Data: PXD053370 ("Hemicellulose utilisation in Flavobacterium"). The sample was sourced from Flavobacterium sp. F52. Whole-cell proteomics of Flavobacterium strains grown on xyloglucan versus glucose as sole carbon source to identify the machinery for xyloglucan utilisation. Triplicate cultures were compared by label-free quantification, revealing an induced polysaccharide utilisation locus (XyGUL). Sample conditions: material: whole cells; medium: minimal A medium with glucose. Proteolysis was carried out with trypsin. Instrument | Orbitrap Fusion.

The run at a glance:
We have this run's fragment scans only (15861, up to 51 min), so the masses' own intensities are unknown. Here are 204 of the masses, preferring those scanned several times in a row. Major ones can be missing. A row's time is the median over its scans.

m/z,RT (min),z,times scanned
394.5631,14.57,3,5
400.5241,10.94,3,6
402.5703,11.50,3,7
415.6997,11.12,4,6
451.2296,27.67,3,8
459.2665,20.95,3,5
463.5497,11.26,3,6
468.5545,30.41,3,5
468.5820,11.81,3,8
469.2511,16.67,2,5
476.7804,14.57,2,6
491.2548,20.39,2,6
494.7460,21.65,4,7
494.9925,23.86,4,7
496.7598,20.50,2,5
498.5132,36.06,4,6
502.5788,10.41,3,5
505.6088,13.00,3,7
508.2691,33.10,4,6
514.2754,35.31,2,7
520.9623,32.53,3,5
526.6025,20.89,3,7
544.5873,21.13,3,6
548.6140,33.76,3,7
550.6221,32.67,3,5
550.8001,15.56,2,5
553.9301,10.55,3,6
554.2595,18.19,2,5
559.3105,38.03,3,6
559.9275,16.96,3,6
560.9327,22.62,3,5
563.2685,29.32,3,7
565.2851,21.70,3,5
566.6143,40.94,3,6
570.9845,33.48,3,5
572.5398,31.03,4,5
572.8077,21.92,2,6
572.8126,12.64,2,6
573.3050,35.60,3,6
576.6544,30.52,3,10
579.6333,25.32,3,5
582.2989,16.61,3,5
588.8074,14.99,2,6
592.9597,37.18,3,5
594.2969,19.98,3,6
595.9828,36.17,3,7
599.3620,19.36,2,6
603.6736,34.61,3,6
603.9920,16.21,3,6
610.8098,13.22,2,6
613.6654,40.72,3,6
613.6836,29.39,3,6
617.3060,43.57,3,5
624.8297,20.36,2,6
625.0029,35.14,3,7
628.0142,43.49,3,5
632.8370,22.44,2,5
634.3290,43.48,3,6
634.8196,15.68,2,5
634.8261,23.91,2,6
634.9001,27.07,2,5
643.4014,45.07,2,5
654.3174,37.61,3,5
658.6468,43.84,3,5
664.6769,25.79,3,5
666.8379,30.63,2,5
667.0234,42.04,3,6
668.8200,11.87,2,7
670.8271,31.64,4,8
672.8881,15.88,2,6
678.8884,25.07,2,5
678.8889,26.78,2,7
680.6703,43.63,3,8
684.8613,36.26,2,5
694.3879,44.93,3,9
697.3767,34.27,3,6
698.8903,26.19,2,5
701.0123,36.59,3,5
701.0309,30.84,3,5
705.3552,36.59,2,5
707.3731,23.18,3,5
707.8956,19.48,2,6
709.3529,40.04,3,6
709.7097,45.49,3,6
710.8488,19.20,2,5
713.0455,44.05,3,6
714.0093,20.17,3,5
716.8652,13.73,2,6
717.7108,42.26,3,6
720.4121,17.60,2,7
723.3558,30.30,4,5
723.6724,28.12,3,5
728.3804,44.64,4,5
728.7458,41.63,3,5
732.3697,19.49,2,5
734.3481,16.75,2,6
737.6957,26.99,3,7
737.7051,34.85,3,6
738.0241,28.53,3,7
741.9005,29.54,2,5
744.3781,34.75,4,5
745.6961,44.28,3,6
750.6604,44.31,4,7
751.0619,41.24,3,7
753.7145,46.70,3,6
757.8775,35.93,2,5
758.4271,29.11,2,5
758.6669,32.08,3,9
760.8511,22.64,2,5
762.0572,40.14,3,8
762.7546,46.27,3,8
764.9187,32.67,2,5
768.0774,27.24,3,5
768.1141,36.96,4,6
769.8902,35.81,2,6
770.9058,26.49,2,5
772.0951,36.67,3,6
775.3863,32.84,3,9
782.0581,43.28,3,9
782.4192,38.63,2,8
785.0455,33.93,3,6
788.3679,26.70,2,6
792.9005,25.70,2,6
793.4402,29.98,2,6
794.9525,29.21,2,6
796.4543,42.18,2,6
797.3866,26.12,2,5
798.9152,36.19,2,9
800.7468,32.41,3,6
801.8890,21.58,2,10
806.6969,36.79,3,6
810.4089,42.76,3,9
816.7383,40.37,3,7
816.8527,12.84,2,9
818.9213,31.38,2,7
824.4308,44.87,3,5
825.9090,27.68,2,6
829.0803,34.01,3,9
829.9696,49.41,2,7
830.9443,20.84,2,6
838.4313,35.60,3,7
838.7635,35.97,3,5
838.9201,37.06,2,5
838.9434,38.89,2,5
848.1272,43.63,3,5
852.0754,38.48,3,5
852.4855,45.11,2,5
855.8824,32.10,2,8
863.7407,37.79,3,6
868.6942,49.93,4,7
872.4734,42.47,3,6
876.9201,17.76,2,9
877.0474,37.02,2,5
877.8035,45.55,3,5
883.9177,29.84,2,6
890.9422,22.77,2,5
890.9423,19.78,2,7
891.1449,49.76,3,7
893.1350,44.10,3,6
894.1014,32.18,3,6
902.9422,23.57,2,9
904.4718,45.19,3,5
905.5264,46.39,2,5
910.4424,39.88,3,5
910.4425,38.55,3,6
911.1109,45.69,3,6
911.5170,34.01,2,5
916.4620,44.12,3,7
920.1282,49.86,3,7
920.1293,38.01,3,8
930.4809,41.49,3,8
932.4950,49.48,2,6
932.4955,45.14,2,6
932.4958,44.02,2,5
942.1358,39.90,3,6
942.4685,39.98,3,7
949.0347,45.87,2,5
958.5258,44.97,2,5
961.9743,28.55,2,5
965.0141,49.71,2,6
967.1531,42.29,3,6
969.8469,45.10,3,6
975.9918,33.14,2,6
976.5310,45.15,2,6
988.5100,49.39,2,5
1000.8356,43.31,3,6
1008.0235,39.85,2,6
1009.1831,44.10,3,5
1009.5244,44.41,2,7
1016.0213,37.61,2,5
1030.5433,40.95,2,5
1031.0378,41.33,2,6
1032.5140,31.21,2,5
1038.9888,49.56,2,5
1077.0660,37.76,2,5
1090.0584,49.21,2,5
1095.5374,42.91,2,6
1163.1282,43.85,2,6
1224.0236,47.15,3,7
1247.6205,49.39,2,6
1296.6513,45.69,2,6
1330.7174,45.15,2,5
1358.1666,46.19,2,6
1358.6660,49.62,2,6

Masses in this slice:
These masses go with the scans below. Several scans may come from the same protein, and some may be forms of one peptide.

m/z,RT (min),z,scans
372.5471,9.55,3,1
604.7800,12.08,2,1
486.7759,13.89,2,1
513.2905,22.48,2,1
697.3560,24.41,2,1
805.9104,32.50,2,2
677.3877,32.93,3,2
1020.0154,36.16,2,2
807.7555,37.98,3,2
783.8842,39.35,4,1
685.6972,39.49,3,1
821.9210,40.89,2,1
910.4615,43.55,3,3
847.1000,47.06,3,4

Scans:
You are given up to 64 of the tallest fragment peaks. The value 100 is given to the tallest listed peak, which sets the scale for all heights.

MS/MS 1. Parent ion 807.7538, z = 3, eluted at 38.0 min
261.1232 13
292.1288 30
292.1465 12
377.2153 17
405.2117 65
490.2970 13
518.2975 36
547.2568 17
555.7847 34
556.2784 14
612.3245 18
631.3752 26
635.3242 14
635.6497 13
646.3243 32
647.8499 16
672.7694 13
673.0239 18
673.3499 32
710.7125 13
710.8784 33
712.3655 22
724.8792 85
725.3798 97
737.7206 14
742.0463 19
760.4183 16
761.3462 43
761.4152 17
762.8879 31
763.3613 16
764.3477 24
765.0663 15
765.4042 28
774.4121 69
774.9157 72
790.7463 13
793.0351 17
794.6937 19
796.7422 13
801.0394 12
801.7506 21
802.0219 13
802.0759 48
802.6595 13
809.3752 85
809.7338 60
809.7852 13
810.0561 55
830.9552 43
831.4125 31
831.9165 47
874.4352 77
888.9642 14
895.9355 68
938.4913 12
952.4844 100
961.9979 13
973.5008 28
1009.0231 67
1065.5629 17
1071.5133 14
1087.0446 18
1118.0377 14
Candidate: GAYLIIEHTEALHVIDVNSGNR
How sure: 99%
Could also be: none close
Identified fragments: 547.2568 [y5] | 646.3243 [y6] | 761.3462 [y7] | 874.4352 [y8] | 973.5008 [y9] | 555.7847 [y10++] | 612.3245 [y11++] | 647.8499 [y12++] | 712.3655 [y13++] | 762.8879 [y14++] | 831.4125 [y15++] | 895.9355 [y16++] | 952.4844 [y17++] | 1009.0231 [y18++] | 1065.5629 [y19++] | 710.7125 [y19+++] | 765.0663 [y20+++] | 292.1288 [b3] | 405.2117 [b4] | 518.2975 [b5] | 631.3752 [b6] | 760.4183 [b7] | 724.8792 [b13++] | 774.4121 [b14++] | 830.9552 [b15++] | 765.4042 [b14-H2O++] | 377.2153 [a4] | 490.2970 [a5] | 801.7506 [prec-H2O+++] | 802.0759 [prec-NH3+++] | 725.3798 [b13++ isotope] | 774.9157 [b14++ isotope] | 831.9165 [y15++ isotope]

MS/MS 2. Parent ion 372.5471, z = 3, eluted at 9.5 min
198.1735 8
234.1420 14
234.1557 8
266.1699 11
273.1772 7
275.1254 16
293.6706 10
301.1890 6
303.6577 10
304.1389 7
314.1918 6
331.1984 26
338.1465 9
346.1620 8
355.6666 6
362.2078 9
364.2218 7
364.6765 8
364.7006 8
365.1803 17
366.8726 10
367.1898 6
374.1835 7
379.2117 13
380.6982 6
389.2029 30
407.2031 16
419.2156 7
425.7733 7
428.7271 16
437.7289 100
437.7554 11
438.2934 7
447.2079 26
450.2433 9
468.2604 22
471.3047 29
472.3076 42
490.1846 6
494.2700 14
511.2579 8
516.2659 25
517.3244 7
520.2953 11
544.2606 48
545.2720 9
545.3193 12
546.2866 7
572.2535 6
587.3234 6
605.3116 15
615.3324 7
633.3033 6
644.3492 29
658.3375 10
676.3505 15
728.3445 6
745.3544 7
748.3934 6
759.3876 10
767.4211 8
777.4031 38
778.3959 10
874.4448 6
Candidate: KLPTAHHPSK
How sure: 99%
Could also be: none close
Identified fragments: 234.1420 [y2] | 331.1984 [y3] | 468.2604 [y4] | 605.3116 [y5] | 676.3505 [y6] | 777.4031 [y7] | 389.2029 [y7++] | 874.4448 [y8] | 437.7289 [y8++] | 494.2700 [y9++] | 450.2433 [y4-H2O] | 658.3375 [y6-H2O] | 759.3876 [y7-H2O] | 428.7271 [y8-H2O++] | 767.4211 [b7-H2O] | 366.8726 [prec-NH3+++] | 346.1620 [internal AHH] | 407.2031 [internal PTAH] | 447.2079 [internal TAHH] | 544.2606 [internal PTAHH]

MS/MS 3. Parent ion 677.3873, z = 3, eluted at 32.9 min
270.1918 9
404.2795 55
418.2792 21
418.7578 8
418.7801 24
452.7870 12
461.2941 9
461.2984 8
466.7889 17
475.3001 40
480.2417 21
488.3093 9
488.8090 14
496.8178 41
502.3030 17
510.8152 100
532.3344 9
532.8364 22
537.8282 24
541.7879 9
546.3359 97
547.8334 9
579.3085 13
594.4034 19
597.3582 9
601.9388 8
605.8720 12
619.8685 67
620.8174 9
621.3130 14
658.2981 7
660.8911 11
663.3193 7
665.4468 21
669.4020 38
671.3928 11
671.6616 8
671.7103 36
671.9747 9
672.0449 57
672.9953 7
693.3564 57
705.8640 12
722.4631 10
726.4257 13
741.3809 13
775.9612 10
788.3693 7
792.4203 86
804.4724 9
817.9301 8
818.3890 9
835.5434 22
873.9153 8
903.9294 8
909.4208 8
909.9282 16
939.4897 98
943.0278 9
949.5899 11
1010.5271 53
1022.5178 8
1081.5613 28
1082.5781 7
Candidate: IRKPVAGLNAAFVNVGFEK
How sure: 99%
Could also be: none close
Identified fragments: 480.2417 [y4] | 579.3085 [y5] | 693.3564 [y6] | 792.4203 [y7] | 939.4897 [y8] | 1010.5271 [y9] | 1081.5613 [y10] | 270.1918 [b2] | 594.4034 [b5] | 665.4468 [b6] | 722.4631 [b7] | 835.5434 [b8] | 418.2792 [b8++] | 949.5899 [b9] | 475.3001 [b9++] | 510.8152 [b10++] | 546.3359 [b11++] | 619.8685 [b12++] | 669.4020 [b13++] | 726.4257 [b14++] | 775.9612 [b15++] | 804.4724 [b16++] | 466.7889 [b9-NH3++] | 502.3030 [b10-NH3++] | 537.8282 [b11-NH3++] | 660.8911 [b13-NH3++] | 671.3928 [prec-H2O+++] | 671.7103 [prec-NH3+++] | 672.0449 [prec-NH3+++ isotope]

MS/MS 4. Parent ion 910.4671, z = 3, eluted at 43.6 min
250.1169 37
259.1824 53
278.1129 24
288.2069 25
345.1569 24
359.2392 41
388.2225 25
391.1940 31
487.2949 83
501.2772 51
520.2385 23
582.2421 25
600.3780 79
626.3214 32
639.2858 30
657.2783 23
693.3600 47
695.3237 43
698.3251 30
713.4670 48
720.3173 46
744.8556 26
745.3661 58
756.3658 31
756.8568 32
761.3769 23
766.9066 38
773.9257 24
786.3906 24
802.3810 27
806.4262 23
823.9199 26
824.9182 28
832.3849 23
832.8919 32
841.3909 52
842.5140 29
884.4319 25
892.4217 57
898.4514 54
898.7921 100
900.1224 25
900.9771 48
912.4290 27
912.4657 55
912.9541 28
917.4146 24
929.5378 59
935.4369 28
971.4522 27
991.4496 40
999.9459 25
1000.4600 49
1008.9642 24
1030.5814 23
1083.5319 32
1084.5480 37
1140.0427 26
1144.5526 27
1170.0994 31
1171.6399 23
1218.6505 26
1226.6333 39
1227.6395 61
Candidate: NYIEEAIHIPAMESTTSELIQAIR
How sure: 99%
Could also be: none close
Identified fragments: 288.2069 [y2] | 359.2392 [y3] | 487.2949 [y4] | 600.3780 [y5] | 713.4670 [y6] | 842.5140 [y7] | 929.5378 [y8] | 1030.5814 [y9] | 1218.6505 [y11] | 823.9199 [y15++] | 1170.0994 [y21++] | 1226.6333 [y22++] | 278.1129 [b2] | 391.1940 [b3] | 520.2385 [b4] | 720.3173 [b6] | 1083.5319 [b9] | 626.3214 [b11++] | 756.3658 [b13++] | 1008.9642 [b18++] | 841.3909 [b15-H2O++] | 892.4217 [b16-NH3++] | 935.4369 [b17-H2O++] | 999.9459 [b18-H2O++] | 1000.4600 [b18-NH3++] | 250.1169 [a2]

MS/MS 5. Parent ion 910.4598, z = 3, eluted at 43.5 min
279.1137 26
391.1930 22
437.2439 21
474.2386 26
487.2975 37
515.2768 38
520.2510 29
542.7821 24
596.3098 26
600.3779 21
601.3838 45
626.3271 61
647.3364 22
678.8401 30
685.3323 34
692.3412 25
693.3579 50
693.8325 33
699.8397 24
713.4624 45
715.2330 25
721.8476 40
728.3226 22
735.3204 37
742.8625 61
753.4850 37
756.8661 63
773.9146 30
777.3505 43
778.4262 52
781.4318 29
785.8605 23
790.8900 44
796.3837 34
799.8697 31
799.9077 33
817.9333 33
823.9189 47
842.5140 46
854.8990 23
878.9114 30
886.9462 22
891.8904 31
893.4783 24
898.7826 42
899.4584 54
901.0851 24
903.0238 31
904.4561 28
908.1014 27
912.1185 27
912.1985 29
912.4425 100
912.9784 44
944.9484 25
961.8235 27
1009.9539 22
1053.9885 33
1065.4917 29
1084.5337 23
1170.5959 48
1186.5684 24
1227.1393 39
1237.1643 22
Same precursor as scan 4 and at about the same time. The peaks in common include that scan's b3, b11++, y4, y5, y6, y7 and y15++.
Candidate: NYIEEAIHIPAMESTTSELIQAIR
How sure: 90%
Could also be: none close
Identified fragments: 487.2975 [y4] | 600.3779 [y5] | 713.4624 [y6] | 842.5140 [y7] | 823.9189 [y15++] | 391.1930 [b3] | 626.3271 [b11++] | 799.8697 [b14++] | 1065.4917 [b19++] | 790.8900 [b14-H2O++] | 904.4561 [prec-H2O+++]

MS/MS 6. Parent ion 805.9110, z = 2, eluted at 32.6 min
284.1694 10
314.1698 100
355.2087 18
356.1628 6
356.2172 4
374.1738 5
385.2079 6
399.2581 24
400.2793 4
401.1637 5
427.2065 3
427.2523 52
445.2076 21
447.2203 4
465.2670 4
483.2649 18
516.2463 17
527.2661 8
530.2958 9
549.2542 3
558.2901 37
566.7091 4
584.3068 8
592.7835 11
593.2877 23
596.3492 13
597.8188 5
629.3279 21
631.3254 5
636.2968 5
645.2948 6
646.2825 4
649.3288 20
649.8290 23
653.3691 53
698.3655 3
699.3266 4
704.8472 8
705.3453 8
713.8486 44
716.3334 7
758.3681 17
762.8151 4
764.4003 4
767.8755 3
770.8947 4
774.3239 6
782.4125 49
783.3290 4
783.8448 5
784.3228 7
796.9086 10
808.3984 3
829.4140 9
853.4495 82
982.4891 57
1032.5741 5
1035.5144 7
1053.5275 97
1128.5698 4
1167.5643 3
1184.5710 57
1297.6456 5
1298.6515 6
Candidate: AIELMAEAEGLQAHK
How sure: 99%
Could also be: none close
Identified fragments: 284.1694 [y2] | 355.2087 [y3] | 483.2649 [y4] | 596.3492 [y5] | 653.3691 [y6] | 782.4125 [y7] | 853.4495 [y8] | 982.4891 [y9] | 1053.5275 [y10] | 527.2661 [y10++] | 1184.5710 [y11] | 592.7835 [y11++] | 1297.6456 [y12] | 649.3288 [y12++] | 713.8486 [y13++] | 314.1698 [b3] | 427.2523 [b4] | 558.2901 [b5] | 629.3279 [b6] | 758.3681 [b7] | 829.4140 [b8] | 764.4003 [y7-H2O] | 1035.5144 [y10-H2O] | 704.8472 [y13-H2O++] | 705.3453 [y13-NH3++] | 399.2581 [a4] | 530.2958 [a5] | 796.9086 [prec-H2O++] | 356.1628 [internal ELM-H2O] | 356.2172 [internal IEL] | 374.1738 [internal ELM] | 401.1637 [internal AEAE] | 445.2076 [internal ELMA] | 649.8290 [y12++ isotope] | 1298.6515 [y12 isotope]

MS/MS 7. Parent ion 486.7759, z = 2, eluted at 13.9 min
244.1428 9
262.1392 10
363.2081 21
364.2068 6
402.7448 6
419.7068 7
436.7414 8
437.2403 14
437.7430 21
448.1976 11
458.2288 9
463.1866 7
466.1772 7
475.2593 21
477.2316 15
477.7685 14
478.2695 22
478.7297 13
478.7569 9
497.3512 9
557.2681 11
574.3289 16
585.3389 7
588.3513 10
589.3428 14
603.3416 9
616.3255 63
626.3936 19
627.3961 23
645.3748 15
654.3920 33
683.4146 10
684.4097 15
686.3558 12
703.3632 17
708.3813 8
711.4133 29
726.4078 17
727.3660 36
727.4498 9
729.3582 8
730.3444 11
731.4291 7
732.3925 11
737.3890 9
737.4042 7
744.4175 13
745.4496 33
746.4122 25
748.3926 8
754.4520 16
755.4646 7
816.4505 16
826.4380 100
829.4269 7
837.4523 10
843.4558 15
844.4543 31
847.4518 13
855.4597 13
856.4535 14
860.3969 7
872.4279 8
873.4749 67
Candidate: VGIRVEGDK
How sure: 99%
Could also be: none close
Identified fragments: 262.1392 [y2] | 448.1976 [y4] | 703.3632 [y6] | 816.4505 [y7] | 873.4749 [y8] | 437.2403 [y8++] | 654.3920 [b6] | 711.4133 [b7] | 826.4380 [b8] | 855.4597 [y8-H2O] | 856.4535 [y8-NH3] | 626.3936 [a6] | 683.4146 [a7] | 477.7685 [prec-H2O++] | 478.2695 [prec-NH3++]

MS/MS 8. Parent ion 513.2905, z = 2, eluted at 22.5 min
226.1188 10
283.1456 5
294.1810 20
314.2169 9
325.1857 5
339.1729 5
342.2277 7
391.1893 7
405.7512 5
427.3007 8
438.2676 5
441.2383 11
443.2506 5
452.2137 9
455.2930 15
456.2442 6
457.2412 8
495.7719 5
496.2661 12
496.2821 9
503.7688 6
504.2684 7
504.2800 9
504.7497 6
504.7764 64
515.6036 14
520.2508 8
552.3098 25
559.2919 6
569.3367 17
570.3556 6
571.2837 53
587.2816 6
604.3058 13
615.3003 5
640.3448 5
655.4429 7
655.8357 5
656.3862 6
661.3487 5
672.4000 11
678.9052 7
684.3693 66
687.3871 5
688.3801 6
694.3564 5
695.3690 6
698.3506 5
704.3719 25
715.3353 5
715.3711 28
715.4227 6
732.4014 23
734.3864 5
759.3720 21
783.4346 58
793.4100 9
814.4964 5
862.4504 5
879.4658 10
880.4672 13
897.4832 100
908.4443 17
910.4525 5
Candidate: KNVINYFK
How sure: 99%
Could also be: none close
Identified fragments: 294.1810 [y2] | 457.2412 [y3] | 571.2837 [y4] | 684.3693 [y5] | 783.4346 [y6] | 897.4832 [y7] | 455.2930 [b4] | 569.3367 [b5] | 732.4014 [b6] | 879.4658 [b7] | 226.1188 [b2-NH3] | 325.1857 [b3-NH3] | 438.2676 [b4-NH3] | 552.3098 [b5-NH3] | 715.3711 [b6-NH3] | 862.4504 [b7-NH3] | 314.2169 [a3] | 427.3007 [a4] | 504.2800 [prec-H2O++] | 504.7764 [prec-NH3++]

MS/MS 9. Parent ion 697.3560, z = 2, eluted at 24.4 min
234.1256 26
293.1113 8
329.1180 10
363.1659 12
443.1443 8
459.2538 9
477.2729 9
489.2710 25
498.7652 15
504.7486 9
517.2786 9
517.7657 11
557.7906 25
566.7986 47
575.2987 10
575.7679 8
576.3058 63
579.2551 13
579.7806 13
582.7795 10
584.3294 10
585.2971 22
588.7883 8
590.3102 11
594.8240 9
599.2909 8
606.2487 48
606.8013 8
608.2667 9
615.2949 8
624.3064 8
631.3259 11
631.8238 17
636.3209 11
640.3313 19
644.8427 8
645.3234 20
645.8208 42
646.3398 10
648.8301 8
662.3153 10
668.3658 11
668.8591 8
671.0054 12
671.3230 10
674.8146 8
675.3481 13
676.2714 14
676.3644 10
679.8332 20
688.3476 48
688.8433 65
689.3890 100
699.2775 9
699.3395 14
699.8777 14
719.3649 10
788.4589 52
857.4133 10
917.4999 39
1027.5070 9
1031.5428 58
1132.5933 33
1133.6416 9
Candidate: NFTNEVISGERK
How sure: 99%
Could also be: none close
Identified fragments: 489.2710 [y4] | 576.3058 [y5] | 689.3890 [y6] | 788.4589 [y7] | 917.4999 [y8] | 459.2538 [y8++] | 1031.5428 [y9] | 1132.5933 [y10] | 566.7986 [y10++] | 640.3313 [y11++] | 363.1659 [b3] | 606.2487 [b5] | 624.3064 [b11++] | 557.7906 [y10-H2O++] | 631.3259 [y11-H2O++] | 631.8238 [y11-NH3++] | 615.2949 [b11-H2O++] | 234.1256 [a2] | 688.3476 [prec-H2O++] | 688.8433 [prec-NH3++]

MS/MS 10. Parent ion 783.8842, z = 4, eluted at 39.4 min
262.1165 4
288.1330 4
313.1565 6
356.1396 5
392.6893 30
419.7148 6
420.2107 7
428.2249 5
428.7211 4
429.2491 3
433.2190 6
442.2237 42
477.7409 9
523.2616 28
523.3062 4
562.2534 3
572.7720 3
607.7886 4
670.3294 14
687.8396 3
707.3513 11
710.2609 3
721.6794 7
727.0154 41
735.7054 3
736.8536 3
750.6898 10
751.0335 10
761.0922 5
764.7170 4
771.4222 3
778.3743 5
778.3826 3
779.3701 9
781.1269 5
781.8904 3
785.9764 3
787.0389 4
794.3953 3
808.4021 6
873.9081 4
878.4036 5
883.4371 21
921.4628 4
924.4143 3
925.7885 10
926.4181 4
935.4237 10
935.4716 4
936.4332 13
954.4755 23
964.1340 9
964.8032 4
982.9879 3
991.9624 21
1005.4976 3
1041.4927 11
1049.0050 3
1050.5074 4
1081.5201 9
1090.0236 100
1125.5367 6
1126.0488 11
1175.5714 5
Candidate: HSLGQFNVAPVLDFDRDANLDTPYHYK
How sure: 90%
Could also be: none close
Identified fragments: 707.3513 [y5] | 808.4021 [y6] | 935.4237 [y15++] | 991.9624 [y16++] | 1041.4927 [y17++] | 1090.0236 [y18++] | 727.0154 [y18+++] | 1125.5367 [y19++] | 750.6898 [y19+++] | 523.2616 [b5] | 670.3294 [b6] | 392.6893 [b7++] | 883.4371 [b8] | 442.2237 [b8++] | 954.4755 [b9] | 477.7409 [b9++] | 1049.0050 [b19++] | 926.4181 [y15-H2O++] | 1081.5201 [y18-NH3++] | 433.2190 [b8-H2O++] | 982.9879 [b18-H2O++] | 779.3701 [prec-H2O++++] | 262.1165 [internal FN]

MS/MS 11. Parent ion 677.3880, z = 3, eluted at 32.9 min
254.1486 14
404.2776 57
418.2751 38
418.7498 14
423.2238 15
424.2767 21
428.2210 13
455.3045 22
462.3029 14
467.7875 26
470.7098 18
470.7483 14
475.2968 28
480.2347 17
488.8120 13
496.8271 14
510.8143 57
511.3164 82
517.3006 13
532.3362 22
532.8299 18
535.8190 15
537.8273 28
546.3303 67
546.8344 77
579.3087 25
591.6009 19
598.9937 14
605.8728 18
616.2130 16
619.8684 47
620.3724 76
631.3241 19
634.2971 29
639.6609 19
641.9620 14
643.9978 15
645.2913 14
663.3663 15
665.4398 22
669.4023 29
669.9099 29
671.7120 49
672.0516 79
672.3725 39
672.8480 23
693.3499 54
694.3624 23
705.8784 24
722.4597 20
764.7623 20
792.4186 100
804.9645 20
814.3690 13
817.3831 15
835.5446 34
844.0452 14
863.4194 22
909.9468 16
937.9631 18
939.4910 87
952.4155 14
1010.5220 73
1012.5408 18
The same precursor as scan 3 and at about the same time. The peaks in common include that scan's b11++, b12++, b13++, y5, y6, y7, y8 and y9.
Candidate: IRKPVAGLNAAFVNVGFEK
How sure: 98%
Could also be: none close
Identified fragments: 423.2238 [y3] | 579.3087 [y5] | 693.3499 [y6] | 792.4186 [y7] | 939.4910 [y8] | 1010.5220 [y9] | 665.4398 [b6] | 722.4597 [b7] | 835.5446 [b8] | 418.2751 [b8++] | 475.2968 [b9++] | 510.8143 [b10++] | 546.3303 [b11++] | 619.8684 [b12++] | 669.4023 [b13++] | 671.7120 [prec-NH3+++] | 546.8344 [b11++ isotope] | 669.9099 [b13++ isotope] | 672.0516 [prec-NH3+++ isotope]

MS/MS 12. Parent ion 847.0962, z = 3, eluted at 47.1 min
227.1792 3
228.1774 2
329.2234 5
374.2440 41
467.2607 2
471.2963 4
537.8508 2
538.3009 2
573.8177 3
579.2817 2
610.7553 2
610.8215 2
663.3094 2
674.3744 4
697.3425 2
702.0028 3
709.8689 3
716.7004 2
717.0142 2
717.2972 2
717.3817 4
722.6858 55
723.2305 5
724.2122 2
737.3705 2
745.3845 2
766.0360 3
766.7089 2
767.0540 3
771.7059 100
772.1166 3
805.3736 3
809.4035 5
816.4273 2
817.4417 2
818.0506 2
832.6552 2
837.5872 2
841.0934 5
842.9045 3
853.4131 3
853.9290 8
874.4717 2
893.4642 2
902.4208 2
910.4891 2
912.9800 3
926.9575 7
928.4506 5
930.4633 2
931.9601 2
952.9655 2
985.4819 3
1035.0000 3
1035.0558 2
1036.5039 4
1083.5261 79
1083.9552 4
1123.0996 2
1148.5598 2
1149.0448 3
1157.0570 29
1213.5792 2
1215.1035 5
Candidate: ILFPTDFSEAATNAFVHALEFAK
How sure: 90%
Could also be: none close
Identified fragments: 709.8689 [y13++] | 745.3845 [y14++] | 926.9575 [y17++] | 1035.0000 [y19++] | 1083.5261 [y20++] | 722.6858 [y20+++] | 1157.0570 [y21++] | 771.7059 [y21+++] | 809.4035 [y22+++] | 227.1792 [b2] | 374.2440 [b3] | 471.2963 [b4] | 1148.5598 [y21-NH3++] | 816.4273 [b7-H2O] | 841.0934 [prec-H2O+++]

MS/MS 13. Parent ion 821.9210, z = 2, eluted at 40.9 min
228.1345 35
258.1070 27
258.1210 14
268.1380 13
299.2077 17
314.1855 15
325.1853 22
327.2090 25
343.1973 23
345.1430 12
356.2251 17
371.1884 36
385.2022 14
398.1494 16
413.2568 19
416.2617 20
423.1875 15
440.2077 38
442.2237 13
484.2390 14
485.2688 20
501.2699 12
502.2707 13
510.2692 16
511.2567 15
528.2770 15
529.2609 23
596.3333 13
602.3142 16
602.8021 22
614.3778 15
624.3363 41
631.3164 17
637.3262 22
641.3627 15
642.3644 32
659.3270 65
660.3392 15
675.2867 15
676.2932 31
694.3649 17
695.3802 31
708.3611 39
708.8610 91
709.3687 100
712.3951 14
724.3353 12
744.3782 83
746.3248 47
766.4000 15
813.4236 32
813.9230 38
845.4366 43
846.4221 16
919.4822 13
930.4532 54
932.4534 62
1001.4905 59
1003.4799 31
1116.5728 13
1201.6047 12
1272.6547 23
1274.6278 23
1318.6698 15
Candidate: GEALASIAAIAHMEMK
How sure: 90%
Could also be: none close
Identified fragments: 675.2867 [y5] | 746.3248 [y6] | 930.4532 [y8] | 1001.4905 [y9] | 1201.6047 [y11] | 1272.6547 [y12] | 258.1070 [b3] | 371.1884 [b4] | 442.2237 [b5] | 529.2609 [b6] | 511.2567 [b6-H2O] | 624.3363 [b7-H2O] | 695.3802 [b8-H2O] | 766.4000 [b9-H2O] | 343.1973 [a4] | 398.1494 [internal HME]

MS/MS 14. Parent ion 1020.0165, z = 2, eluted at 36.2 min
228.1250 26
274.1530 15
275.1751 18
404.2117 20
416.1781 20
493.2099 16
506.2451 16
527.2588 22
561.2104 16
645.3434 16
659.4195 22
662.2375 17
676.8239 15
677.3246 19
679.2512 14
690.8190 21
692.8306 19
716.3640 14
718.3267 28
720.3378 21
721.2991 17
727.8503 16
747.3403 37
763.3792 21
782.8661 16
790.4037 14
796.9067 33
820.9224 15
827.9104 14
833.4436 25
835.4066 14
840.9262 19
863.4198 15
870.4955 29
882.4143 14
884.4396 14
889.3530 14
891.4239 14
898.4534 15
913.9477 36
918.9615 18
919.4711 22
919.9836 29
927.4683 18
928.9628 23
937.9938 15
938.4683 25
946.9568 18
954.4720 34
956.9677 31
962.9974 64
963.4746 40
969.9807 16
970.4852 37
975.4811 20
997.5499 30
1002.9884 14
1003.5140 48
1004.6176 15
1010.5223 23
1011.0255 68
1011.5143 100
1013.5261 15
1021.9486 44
Candidate: DAFLHYHDLGPNLASQLK
How sure: 90%
Could also be: none close
Identified fragments: 659.4195 [y6] | 870.4955 [y8] | 796.9067 [y14++] | 747.3403 [b6] | 690.8190 [b12++] | 782.8661 [b14++] | 946.9568 [b17++] | 938.4683 [b17-NH3++] | 1011.0255 [prec-H2O++] | 1011.5143 [prec-NH3++]

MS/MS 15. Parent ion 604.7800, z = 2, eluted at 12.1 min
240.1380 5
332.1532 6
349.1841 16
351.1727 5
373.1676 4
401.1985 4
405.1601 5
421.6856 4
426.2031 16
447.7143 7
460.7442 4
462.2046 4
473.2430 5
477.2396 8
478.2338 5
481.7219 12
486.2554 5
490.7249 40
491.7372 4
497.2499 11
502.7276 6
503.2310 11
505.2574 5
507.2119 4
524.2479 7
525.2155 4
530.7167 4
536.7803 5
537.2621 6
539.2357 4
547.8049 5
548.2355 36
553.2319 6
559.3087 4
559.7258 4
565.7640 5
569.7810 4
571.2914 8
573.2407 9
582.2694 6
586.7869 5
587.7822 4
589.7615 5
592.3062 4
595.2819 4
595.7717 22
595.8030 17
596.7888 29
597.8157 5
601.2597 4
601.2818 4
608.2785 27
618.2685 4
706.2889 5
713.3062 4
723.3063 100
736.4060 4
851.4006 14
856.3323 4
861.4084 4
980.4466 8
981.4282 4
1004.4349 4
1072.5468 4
Candidate: LDEKDMQSSR
How sure: 99%
Could also be: none close
Identified fragments: 349.1841 [y3] | 477.2396 [y4] | 608.2785 [y5] | 723.3063 [y6] | 851.4006 [y7] | 426.2031 [y7++] | 980.4466 [y8] | 490.7249 [y8++] | 548.2355 [y9++] | 486.2554 [b4] | 601.2818 [b5] | 332.1532 [y3-NH3] | 706.2889 [y6-NH3] | 481.7219 [y8-H2O++] | 539.2357 [y9-H2O++] | 421.6856 [b7-H2O++] | 595.7717 [prec-H2O++] | 373.1676 [internal DEK]

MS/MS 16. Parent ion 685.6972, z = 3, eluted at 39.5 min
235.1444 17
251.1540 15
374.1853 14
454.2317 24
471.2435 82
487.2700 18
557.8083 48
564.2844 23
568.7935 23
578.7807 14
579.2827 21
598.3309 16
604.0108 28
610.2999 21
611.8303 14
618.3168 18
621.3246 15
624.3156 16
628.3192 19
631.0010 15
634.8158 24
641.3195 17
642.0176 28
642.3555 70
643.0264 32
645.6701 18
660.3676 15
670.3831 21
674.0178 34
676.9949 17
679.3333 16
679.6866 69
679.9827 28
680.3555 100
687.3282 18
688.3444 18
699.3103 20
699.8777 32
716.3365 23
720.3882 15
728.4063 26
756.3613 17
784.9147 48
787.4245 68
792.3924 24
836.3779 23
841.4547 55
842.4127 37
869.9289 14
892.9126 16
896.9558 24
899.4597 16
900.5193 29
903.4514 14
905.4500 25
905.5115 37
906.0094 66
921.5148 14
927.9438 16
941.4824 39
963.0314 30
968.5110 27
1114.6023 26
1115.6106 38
Candidate: MNKIDNPKPEIWSEILK
How sure: 90%
Could also be: none close
Identified fragments: 1114.6023 [y9] | 557.8083 [y9++] | 670.3831 [y11++] | 784.9147 [y13++] | 841.4547 [y14++] | 905.5115 [y15++] | 642.0176 [y16+++] | 374.1853 [b3] | 487.2700 [b4] | 716.3365 [b6] | 941.4824 [b8] | 471.2435 [b8++] | 699.3103 [b6-NH3] | 688.3444 [a6] | 679.6866 [prec-H2O+++] | 906.0094 [y15++ isotope]

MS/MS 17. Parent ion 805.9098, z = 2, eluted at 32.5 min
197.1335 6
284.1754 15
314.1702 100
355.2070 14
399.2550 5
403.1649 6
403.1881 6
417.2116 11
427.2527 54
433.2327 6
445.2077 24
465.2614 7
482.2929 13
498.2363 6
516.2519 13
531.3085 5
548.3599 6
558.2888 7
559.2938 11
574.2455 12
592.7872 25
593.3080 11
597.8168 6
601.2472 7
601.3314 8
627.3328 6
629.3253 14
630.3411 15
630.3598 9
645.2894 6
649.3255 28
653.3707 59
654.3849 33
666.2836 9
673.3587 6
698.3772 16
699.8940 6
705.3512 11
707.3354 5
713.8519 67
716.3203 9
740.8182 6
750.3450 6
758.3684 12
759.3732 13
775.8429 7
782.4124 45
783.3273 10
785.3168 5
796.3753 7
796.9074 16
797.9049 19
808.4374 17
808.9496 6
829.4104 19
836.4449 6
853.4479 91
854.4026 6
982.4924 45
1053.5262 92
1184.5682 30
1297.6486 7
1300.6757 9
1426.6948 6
The same precursor as scan 6 and at about the same time. The peaks in common include scan 6's y8, y9, y10, y11, y11++, y12, y12++ and y13++.
Candidate: AIELMAEAEGLQAHK
How sure: 99%
Could also be: none close
Identified fragments: 355.2070 [y3] | 653.3707 [y6] | 782.4124 [y7] | 853.4479 [y8] | 982.4924 [y9] | 1053.5262 [y10] | 1184.5682 [y11] | 592.7872 [y11++] | 1297.6486 [y12] | 649.3255 [y12++] | 1426.6948 [y13] | 713.8519 [y13++] | 314.1702 [b3] | 427.2527 [b4] | 558.2888 [b5] | 629.3253 [b6] | 758.3684 [b7] | 829.4104 [b8] | 399.2550 [a4] | 601.3314 [a6] | 796.9074 [prec-H2O++] | 403.1649 [internal MAEA] | 445.2077 [internal ELMA]

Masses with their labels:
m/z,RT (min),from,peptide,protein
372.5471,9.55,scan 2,KLPTAHHPSK,Ribonuclease G (A0A444W3L6)
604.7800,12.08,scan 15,LDEKDMQSSR,NUDIX hydrolase (A0A444W216)
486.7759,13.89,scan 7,VGIRVEGDK,rplX
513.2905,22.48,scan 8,KNVINYFK,-
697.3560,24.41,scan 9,NFTNEVISGERK,-
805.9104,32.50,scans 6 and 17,AIELMAEAEGLQAHK,hisD
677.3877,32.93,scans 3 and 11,IRKPVAGLNAAFVNVGFEK,Ribonuclease G (A0A444W3L6)
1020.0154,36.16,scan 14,DAFLHYHDLGPNLASQLK,Ribonuclease G (A0A444W3L6)
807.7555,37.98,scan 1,GAYLIIEHTEALHVIDVNSGNR,Ribonuclease G (A0A444W3L6)
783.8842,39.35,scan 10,HSLGQFNVAPVLDFDRDANLDTPYHYK,mutL
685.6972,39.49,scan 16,MNKIDNPKPEIWSEILK,hisD
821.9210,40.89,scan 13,GEALASIAAIAHMEMK,mutL
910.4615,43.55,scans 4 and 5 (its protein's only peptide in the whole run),NYIEEAIHIPAMESTTSELIQAIR,BatD domain containing protein (A0A444W104) (rests on one peptide)
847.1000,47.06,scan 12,ILFPTDFSEAATNAFVHALEFAK,-

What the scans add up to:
- Scans 1, 2, 3, 11 and 14: 4 peptides of Ribonuclease G (NU08_1130, A0A444W3L6, Flavobacterium anhuiense). These scans cover residues 46-82, 218-227 and 309-330 of its 514 residues.
- Scans 6, 16 and 17: 2 peptides of Histidinol dehydrogenase (hisD, A0A444VYD7, Flavobacterium anhuiense). These scans cover residues 9-25 and 410-424 of its 435 residues.
- Scans 10 and 13: 2 peptides of DNA mismatch repair protein MutL (mutL, A0ABY0M0D0, Flavobacterium anhuiense). These scans cover residues 98-113 and 324-350 of its 650 residues.